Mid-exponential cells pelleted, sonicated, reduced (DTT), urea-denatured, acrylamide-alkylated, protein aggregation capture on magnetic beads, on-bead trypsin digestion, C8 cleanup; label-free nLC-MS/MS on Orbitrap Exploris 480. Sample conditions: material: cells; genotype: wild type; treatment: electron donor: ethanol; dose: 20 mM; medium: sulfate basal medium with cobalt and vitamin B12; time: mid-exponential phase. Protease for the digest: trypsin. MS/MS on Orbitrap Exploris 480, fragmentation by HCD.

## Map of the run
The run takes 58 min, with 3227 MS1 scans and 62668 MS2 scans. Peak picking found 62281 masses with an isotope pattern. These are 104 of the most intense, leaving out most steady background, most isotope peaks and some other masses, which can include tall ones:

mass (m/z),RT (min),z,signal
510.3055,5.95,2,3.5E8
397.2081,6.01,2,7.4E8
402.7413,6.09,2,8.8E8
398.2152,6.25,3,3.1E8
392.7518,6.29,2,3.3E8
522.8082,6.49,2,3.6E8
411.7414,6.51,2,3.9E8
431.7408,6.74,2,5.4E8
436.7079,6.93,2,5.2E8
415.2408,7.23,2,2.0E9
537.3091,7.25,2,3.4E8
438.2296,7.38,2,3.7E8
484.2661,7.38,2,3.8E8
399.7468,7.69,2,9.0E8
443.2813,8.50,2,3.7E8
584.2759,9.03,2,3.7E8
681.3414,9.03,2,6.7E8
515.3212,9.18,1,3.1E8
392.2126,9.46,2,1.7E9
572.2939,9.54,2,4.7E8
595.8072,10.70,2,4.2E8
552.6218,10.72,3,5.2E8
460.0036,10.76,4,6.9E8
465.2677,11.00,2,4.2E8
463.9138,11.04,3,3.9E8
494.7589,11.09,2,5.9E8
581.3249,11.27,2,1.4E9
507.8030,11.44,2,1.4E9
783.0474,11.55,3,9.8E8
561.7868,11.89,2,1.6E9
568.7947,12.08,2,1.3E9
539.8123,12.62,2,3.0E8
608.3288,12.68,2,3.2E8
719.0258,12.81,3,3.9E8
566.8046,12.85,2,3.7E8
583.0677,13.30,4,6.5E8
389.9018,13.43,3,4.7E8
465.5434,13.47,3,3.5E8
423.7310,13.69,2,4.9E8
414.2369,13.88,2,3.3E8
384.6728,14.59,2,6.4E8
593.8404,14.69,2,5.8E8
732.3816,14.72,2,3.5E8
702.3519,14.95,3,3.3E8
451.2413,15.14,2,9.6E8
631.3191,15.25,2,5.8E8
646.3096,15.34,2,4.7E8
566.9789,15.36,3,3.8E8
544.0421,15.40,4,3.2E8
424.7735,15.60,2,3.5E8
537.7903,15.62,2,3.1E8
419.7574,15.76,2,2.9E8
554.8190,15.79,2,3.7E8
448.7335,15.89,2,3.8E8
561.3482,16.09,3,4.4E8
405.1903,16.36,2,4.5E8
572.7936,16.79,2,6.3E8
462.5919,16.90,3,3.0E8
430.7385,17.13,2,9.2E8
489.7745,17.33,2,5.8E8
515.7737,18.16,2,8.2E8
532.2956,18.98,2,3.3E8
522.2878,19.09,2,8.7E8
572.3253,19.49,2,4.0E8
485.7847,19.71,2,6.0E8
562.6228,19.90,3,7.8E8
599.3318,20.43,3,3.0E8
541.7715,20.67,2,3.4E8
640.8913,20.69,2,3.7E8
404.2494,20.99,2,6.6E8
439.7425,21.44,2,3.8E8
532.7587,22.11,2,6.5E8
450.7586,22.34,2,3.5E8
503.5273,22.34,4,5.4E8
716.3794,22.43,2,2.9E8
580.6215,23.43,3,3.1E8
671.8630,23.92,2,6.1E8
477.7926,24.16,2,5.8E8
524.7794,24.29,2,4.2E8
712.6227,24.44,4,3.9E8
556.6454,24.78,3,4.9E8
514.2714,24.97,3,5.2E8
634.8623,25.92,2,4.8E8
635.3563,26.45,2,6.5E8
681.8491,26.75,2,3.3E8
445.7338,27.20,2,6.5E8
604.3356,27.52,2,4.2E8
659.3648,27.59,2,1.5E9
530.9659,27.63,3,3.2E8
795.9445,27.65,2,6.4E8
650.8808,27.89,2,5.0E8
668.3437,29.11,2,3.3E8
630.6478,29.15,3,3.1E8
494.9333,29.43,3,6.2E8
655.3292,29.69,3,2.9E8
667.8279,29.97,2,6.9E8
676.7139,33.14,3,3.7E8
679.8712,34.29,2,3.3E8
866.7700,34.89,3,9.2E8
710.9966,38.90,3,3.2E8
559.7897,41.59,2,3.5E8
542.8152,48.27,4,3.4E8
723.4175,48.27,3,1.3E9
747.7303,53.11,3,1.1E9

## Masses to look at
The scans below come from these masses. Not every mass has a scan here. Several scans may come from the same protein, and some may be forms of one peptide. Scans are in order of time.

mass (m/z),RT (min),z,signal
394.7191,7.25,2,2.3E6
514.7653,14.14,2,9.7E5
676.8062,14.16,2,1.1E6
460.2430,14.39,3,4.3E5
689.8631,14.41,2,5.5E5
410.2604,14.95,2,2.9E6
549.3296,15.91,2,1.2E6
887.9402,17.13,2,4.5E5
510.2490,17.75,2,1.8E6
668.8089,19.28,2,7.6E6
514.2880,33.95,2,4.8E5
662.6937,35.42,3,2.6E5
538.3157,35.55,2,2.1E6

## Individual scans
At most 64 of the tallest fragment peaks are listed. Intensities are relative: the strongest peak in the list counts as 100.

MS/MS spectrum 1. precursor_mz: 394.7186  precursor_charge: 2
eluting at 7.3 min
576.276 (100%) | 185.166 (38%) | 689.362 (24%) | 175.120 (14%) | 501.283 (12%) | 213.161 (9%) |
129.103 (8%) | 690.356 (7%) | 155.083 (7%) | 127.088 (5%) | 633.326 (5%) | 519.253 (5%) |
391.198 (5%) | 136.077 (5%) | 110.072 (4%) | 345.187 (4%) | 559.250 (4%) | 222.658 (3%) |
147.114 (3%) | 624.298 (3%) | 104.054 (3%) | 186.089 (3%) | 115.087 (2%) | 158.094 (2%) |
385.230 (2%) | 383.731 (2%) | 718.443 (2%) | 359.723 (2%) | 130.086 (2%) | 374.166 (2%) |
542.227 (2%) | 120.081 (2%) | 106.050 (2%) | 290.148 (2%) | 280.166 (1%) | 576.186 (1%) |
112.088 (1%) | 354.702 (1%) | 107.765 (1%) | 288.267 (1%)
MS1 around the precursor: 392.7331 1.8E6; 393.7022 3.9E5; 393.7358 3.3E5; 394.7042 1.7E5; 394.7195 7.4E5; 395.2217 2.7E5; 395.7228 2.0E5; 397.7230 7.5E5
Fragment ions: {"112.09": "R-17 immonium", "158.09": "y1-17", "175.12": "y1", "185.17": "a2", "186.09": "internal GQ", "213.16": "b2", "290.15": "y2", "345.19": "y6^2", "374.17": "y3-17", "391.20": "y3", "519.25": "y4", "559.25": "y5-17", "576.28": "y5", "689.36": "y6"}
Peptide matches: {"VLGQTDR": 0.99}
Protein: Uncharacterized protein (C3Y92_08345, A0A4P6I0J3, Solidesulfovibrio carbinolicus)

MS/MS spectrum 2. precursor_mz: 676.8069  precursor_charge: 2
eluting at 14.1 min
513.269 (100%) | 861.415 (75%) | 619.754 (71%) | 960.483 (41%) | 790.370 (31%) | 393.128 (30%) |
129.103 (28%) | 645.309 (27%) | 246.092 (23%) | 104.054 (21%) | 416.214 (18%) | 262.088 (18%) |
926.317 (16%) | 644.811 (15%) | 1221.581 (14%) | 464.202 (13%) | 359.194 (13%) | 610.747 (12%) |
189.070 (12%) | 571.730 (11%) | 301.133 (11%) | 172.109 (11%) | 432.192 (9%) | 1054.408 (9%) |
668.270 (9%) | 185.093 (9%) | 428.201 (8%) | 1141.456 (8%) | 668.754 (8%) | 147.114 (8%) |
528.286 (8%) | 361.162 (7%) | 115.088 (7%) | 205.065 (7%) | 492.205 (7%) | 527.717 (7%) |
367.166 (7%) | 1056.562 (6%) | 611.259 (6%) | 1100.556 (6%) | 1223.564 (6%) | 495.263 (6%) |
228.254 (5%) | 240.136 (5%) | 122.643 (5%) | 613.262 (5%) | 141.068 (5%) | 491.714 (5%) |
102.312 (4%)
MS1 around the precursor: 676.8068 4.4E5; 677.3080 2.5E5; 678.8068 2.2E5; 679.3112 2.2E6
Fragment ions: {"104.05": "M immonium", "129.10": "y1-18", "147.11": "y1", "189.07": "b2", "205.07": "internal GM[Oxidation]", "246.09": "b3", "262.09": "internal GGM[Oxidation]", "359.19": "y3", "367.17": "internal PGPD", "393.13": "b4", "416.21": "y4", "428.20": "b5-64", "432.19": "internal M[Oxidation]VAN", "495.26": "y5-18", "513.27": "y5", "644.81": "prec-64^2", "790.37": "y7", "861.42": "y8", "960.48": "y9"}
Peptide matches: {"MGGM[Oxidation]VANYPGPDK": 0.70, "M[Oxidation]GGMVANYPGPDK": 0.30}
Protein: DUF3551 domain-containing protein (C3Y92_16295, A0A4P6HN83, Solidesulfovibrio carbinolicus)

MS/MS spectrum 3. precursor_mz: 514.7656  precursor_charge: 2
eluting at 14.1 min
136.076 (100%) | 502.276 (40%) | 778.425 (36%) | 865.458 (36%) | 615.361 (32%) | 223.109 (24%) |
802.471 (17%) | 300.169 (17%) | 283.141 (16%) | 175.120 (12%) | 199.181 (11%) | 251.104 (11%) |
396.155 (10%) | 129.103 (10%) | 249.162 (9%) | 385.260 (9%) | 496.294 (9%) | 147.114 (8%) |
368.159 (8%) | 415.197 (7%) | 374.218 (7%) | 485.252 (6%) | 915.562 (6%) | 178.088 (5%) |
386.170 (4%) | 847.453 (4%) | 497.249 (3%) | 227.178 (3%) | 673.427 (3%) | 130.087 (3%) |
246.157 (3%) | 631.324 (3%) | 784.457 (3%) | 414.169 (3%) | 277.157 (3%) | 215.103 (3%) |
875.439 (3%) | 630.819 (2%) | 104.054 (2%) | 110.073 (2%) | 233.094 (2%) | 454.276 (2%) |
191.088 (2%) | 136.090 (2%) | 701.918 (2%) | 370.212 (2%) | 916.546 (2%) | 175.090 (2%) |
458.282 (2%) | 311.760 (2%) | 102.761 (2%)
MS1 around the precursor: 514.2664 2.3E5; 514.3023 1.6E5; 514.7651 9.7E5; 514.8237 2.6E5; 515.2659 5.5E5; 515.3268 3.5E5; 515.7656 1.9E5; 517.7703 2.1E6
Fragment ions: {"136.08": "Y immonium", "175.12": "y1", "223.11": "a2", "233.09": "b2-18", "246.16": "y2", "249.16": "internal YI-28", "251.10": "b2", "277.16": "internal YI", "370.21": "internal IQQ", "374.22": "y3", "386.17": "a3", "396.16": "b3-18", "414.17": "b3", "485.25": "y4-17", "502.28": "y4", "615.36": "y5", "778.43": "y6", "847.45": "y7-18", "865.46": "y7"}
Peptide matches: {"YSYIQQAR": 0.99}
Protein: Uncharacterized protein (C3Y92_08345, A0A4P6I0J3, Solidesulfovibrio carbinolicus)

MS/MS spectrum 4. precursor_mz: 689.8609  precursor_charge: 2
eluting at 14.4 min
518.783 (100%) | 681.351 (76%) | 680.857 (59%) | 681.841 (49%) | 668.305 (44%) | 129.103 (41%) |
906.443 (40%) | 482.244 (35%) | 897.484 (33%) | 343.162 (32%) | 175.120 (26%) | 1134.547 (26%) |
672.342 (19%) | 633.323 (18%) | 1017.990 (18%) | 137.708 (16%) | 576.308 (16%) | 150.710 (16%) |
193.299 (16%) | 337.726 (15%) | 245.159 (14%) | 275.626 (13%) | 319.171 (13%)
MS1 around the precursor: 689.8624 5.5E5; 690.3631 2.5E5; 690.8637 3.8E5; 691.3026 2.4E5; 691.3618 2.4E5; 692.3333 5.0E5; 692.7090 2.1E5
Fragment ions: {"175.12": "y1", "319.17": "y3", "343.16": "b3", "482.24": "y4", "518.78": "y9^2", "576.31": "y10^2", "633.32": "y11^2", "668.31": "y6", "680.86": "prec-18^2", "681.35": "prec-17^2", "897.48": "b8", "906.44": "y8-17", "1134.55": "y10-17"}
Peptide matches: {"LNDIVRGEYSGR": 0.99}
Protein: Uncharacterized protein (C3Y92_08345, A0A4P6I0J3, Solidesulfovibrio carbinolicus)

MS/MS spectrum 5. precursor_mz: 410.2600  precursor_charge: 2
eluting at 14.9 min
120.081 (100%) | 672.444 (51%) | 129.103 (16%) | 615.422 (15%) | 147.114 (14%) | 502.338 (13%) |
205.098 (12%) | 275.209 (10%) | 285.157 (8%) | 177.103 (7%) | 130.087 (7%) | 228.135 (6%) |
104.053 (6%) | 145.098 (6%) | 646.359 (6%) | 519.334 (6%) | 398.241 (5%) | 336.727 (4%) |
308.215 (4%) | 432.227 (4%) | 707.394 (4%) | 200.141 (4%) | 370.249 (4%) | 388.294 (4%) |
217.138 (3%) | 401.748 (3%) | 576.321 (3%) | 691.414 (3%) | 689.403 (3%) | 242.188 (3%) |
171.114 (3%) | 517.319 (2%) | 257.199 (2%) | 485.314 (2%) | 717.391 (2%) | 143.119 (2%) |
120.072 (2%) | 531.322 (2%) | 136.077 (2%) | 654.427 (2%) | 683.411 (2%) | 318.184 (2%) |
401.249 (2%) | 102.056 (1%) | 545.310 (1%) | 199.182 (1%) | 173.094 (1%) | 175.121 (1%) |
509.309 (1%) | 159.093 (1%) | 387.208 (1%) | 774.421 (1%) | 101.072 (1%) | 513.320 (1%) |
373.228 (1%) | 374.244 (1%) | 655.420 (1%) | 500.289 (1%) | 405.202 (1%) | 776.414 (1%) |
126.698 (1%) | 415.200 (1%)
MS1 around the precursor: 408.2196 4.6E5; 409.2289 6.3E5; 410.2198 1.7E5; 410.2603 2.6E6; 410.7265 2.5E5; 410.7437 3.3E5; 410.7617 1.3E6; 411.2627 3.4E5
Fragment ions: {"120.08": "F immonium", "129.10": "y1-18", "130.09": "y1-17", "143.12": "internal GL-28", "147.11": "y1", "171.11": "internal GL", "177.10": "a2", "200.14": "internal LN-28", "205.10": "b2", "228.14": "internal LN", "242.19": "internal IK", "257.20": "y2-18", "275.21": "y2", "285.16": "internal GLN", "308.22": "y5^2", "318.18": "b3", "336.73": "y6^2", "388.29": "y3", "398.24": "internal GLNI", "401.75": "prec-17^2", "415.20": "b4-17", "432.23": "b4", "485.31": "y4-17", "502.34": "y4", "517.32": "a5", "545.31": "b5", "615.42": "y5", "655.42": "y6-17", "672.44": "y6"}
Peptide matches: {"FGLNIKK": 0.99}
Protein: Uncharacterized protein (C3Y92_08345, A0A4P6I0J3, Solidesulfovibrio carbinolicus)

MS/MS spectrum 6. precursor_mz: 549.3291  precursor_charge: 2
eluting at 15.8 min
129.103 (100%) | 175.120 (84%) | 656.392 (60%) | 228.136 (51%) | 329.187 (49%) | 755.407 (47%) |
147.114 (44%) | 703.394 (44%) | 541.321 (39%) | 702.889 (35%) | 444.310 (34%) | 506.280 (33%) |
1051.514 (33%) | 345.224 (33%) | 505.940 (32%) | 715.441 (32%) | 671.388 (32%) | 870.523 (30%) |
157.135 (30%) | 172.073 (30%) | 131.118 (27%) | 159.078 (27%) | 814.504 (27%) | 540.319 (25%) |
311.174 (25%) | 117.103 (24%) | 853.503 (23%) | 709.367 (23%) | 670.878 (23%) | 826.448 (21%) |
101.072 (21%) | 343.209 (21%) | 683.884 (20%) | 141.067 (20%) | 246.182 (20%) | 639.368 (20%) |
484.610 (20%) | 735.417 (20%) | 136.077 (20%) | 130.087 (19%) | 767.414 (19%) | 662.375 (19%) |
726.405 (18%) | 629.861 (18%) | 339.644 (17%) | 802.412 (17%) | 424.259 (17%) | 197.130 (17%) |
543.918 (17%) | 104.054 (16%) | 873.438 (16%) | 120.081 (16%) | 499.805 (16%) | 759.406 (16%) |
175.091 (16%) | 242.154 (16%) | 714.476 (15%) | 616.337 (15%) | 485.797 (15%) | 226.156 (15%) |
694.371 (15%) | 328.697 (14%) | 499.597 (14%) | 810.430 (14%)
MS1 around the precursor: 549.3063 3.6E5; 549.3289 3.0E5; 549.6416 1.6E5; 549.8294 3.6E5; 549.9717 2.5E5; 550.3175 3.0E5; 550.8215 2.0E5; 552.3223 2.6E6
Fragment ions: {"101.07": "Q immonium", "175.12": "y1", "228.14": "b2", "311.17": "b3-18", "328.70": "y5^2", "329.19": "b3", "424.26": "b4-18", "444.31": "y3", "499.81": "y8^2", "540.32": "prec-18^2", "541.32": "y4-18", "639.37": "y5-17", "656.39": "y5", "853.50": "y7-17", "870.52": "y7"}
Peptide matches: {"VQTLPDLRR": 0.70}
Protein: Uncharacterized protein (C3Y92_08345, A0A4P6I0J3, Solidesulfovibrio carbinolicus), if the peptide is right

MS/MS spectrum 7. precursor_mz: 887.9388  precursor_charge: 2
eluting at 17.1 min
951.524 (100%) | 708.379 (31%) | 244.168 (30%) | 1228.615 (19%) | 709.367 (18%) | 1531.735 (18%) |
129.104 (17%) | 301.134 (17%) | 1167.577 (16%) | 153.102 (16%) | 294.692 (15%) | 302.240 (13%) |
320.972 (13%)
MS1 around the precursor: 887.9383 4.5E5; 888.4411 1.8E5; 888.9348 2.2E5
Fragment ions: {"129.10": "y1-18", "244.17": "y2", "951.52": "y10", "1228.62": "y12"}
Peptide matches: {"MGGMVANYPGPDKAAAPK": 0.60}
Protein: DUF3551 domain-containing protein (C3Y92_16295, A0A4P6HN83, Solidesulfovibrio carbinolicus), if the peptide is right

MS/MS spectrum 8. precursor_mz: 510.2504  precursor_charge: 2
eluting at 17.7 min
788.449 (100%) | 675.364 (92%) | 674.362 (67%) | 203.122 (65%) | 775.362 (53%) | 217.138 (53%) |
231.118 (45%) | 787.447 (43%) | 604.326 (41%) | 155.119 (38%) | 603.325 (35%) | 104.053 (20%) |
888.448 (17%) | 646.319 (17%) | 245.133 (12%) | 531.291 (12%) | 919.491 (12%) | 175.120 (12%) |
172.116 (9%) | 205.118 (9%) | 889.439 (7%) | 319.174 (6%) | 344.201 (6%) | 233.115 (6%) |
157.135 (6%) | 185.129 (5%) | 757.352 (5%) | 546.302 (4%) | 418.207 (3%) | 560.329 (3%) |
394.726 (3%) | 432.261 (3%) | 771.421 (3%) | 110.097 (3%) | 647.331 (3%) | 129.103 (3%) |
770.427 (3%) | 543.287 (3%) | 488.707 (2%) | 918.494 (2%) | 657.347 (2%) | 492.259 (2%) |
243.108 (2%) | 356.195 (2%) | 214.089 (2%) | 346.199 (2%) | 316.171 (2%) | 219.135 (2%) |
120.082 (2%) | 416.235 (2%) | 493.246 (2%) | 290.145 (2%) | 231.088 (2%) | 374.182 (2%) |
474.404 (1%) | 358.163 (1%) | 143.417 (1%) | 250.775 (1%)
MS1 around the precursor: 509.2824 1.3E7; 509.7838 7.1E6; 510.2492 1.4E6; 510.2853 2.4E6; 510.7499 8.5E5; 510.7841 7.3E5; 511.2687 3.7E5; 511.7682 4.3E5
Fragment ions: {"104.05": "M immonium", "175.12": "y1", "217.14": "a2", "245.13": "b2", "290.15": "y2", "358.16": "internal LED", "418.21": "y3", "531.29": "y4", "646.32": "y5", "757.35": "y6-18", "775.36": "y6", "888.45": "y7"}
Peptide matches: {"MLEDLQDR": 0.99}
Protein: Uncharacterized protein (C3Y92_08345, A0A4P6I0J3, Solidesulfovibrio carbinolicus)
Likely co-fragmented peptide: VMIAGNIGSR (2+), giving b2 231.12, y3 319.17, b3 344.20, y4 432.26, y5 546.30, y6 603.33, y7 674.36, y8 787.45

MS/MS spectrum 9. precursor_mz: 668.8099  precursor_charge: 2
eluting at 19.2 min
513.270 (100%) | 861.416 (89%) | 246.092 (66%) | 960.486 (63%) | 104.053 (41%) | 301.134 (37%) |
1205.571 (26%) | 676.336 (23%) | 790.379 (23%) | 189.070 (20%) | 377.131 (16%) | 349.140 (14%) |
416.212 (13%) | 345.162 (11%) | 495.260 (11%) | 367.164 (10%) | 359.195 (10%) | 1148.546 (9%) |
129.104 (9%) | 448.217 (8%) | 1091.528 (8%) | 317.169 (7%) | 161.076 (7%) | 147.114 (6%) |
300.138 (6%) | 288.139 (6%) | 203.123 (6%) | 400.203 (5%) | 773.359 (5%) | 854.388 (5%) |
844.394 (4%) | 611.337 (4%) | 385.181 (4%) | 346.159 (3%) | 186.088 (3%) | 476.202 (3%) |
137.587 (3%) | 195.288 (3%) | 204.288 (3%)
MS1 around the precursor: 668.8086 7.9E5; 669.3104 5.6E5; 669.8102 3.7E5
Fragment ions: {"104.05": "M immonium", "129.10": "y1-18", "147.11": "y1", "161.08": "a2", "186.09": "internal AN", "189.07": "b2", "246.09": "b3", "288.14": "internal GMV", "345.16": "internal GGMV", "349.14": "a4", "359.20": "y3", "367.16": "internal PGPD", "377.13": "b4", "416.21": "y4", "476.20": "b5", "495.26": "y5-18", "513.27": "y5", "676.34": "y6", "773.36": "y7-17", "790.38": "y7", "844.39": "y8-17", "861.42": "y8", "960.49": "y9", "1091.53": "y10", "1148.55": "y11", "1205.57": "y12"}
Peptide matches: {"MGGMVANYPGPDK": 0.99}
Protein: DUF3551 domain-containing protein (C3Y92_16295, A0A4P6HN83, Solidesulfovibrio carbinolicus)

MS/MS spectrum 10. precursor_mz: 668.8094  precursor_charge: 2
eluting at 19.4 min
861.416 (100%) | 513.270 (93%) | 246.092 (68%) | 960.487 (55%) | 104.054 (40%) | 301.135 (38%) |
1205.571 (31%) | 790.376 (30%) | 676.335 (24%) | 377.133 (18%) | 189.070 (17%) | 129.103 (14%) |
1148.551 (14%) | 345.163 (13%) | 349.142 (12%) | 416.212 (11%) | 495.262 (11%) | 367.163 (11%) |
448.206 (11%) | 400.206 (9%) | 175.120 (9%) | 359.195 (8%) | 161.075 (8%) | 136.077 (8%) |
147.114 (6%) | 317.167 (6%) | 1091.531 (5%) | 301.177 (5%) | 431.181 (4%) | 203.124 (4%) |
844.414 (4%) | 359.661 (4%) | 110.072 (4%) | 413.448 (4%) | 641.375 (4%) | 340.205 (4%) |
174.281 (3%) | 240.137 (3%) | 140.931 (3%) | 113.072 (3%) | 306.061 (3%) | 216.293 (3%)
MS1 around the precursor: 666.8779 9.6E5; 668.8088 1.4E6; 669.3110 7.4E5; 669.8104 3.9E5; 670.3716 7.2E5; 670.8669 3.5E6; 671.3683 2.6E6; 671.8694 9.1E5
The same precursor as scan 9 and at about the same time. The peaks in common include scan 9's y5, y6, y7, y8, y9, y10, y11 and y12.
Fragment ions: {"104.05": "M immonium", "129.10": "y1-18", "136.08": "Y immonium", "147.11": "y1", "161.08": "a2", "189.07": "b2", "246.09": "b3", "345.16": "internal GGMV", "359.20": "y3", "367.16": "internal PGPD", "377.13": "b4", "416.21": "y4", "495.26": "y5-18", "513.27": "y5", "676.34": "y6", "790.38": "y7", "861.42": "y8", "960.49": "y9", "1091.53": "y10", "1148.55": "y11", "1205.57": "y12"}
Peptide matches: {"MGGMVANYPGPDK": 0.99}
Protein: DUF3551 domain-containing protein (C3Y92_16295, A0A4P6HN83, Solidesulfovibrio carbinolicus)

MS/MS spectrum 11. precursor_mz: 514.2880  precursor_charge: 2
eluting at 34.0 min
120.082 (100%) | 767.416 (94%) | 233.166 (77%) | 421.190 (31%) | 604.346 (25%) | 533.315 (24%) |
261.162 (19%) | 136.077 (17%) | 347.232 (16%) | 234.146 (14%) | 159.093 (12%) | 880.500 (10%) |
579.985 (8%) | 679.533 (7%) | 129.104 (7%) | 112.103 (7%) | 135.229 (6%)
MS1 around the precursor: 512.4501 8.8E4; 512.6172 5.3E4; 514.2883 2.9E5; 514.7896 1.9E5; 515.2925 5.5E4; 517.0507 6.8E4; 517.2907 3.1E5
Fragment ions: {"120.08": "F immonium", "129.10": "y1-18", "136.08": "Y immonium", "159.09": "W immonium", "233.17": "a2", "234.15": "y2", "261.16": "b2", "347.23": "y3", "421.19": "internal YAW", "533.32": "y4", "604.35": "y5", "767.42": "y6", "880.50": "y7"}
Peptide matches: {"FLYAWLSK": 0.99}
Protein: Uncharacterized protein (C3Y92_08345, A0A4P6I0J3, Solidesulfovibrio carbinolicus)

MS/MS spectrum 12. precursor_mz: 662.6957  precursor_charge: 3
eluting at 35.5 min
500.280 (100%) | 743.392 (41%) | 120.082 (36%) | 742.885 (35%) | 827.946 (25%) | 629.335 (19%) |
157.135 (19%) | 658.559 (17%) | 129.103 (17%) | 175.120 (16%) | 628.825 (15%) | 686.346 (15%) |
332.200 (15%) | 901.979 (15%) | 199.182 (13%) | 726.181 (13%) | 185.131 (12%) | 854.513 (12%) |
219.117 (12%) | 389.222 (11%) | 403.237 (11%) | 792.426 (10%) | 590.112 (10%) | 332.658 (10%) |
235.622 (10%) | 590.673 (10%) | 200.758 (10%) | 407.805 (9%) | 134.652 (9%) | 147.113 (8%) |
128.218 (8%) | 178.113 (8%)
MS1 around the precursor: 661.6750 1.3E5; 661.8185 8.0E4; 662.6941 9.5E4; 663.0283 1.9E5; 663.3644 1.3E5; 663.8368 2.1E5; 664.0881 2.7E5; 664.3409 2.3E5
Fragment ions: {"120.08": "F immonium", "157.14": "a2", "175.12": "y1", "185.13": "b2", "332.20": "b3", "403.24": "b4", "500.28": "y9^2", "628.83": "y12^2", "686.35": "y13^2", "742.89": "y14^2", "743.39": "y14^2 13C", "792.43": "y15^2", "827.95": "y16^2"}
Peptide matches: {"ALFAVLDAADPAFAANRPR": 0.90}
Protein: Uncharacterized protein (C3Y92_14145, A0A4P6HQ85, Solidesulfovibrio carbinolicus)

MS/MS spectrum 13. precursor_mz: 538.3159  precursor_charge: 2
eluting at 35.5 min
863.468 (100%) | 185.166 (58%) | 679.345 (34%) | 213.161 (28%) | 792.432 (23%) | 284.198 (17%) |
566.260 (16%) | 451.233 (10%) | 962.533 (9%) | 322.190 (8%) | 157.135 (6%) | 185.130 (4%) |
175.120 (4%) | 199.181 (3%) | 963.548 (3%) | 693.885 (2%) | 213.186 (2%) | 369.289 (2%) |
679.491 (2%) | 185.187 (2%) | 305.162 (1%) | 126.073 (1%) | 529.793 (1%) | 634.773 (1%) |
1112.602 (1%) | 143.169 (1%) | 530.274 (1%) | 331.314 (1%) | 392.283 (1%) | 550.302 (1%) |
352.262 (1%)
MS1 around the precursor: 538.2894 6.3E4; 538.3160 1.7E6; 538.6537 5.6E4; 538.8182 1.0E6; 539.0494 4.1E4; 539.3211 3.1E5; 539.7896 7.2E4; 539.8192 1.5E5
Fragment ions: {"157.14": "internal AL-28", "175.12": "y1", "185.13": "internal AL", "185.17": "a2", "213.16": "b2", "284.20": "b3", "305.16": "y2-17", "322.19": "y2", "451.23": "y3", "566.26": "y4", "679.35": "y5", "792.43": "y6", "863.47": "y7", "962.53": "y8"}
Peptide matches: {"LVALLDEFR": 0.99}
Protein: Uncharacterized protein (C3Y92_08345, A0A4P6I0J3, Solidesulfovibrio carbinolicus)

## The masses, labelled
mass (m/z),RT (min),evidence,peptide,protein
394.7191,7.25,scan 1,VLGQTDR,Uncharacterized protein (A0A4P6I0J3)
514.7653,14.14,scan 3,YSYIQQAR,Uncharacterized protein (A0A4P6I0J3)
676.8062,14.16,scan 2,MGGM[Oxidation]VANYPGPDK (site uncertain),DUF3551 domain-containing protein (A0A4P6HN83)
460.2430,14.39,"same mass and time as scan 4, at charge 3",LNDIVRGEYSGR,Uncharacterized protein (A0A4P6I0J3)
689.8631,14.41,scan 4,LNDIVRGEYSGR,Uncharacterized protein (A0A4P6I0J3)
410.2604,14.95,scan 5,FGLNIKK,Uncharacterized protein (A0A4P6I0J3)
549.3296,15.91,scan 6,VQTLPDLRR (uncertain),"Uncharacterized protein (A0A4P6I0J3), if the peptide is right"
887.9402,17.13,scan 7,MGGMVANYPGPDKAAAPK (uncertain),"DUF3551 domain-containing protein (A0A4P6HN83), if the peptide is right"
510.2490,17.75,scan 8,MLEDLQDR,Uncharacterized protein (A0A4P6I0J3)
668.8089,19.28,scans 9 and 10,MGGMVANYPGPDK,DUF3551 domain-containing protein (A0A4P6HN83)
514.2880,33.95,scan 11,FLYAWLSK,Uncharacterized protein (A0A4P6I0J3)
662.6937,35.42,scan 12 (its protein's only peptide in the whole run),ALFAVLDAADPAFAANRPR,Uncharacterized protein (A0A4P6HQ85) (rests on one peptide)
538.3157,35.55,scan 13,LVALLDEFR,Uncharacterized protein (A0A4P6I0J3)

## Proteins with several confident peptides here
- Scans 1, 3, 4, 5, 8, 11 and 13: 7 peptides of Uncharacterized protein (C3Y92_08345, A0A4P6I0J3, Solidesulfovibrio carbinolicus). These scans cover residues 207-213, 267-273, 377-388, 409-416, 463-470, 474-481 and 558-566 of its 585 residues. Scan 6 may belong here too.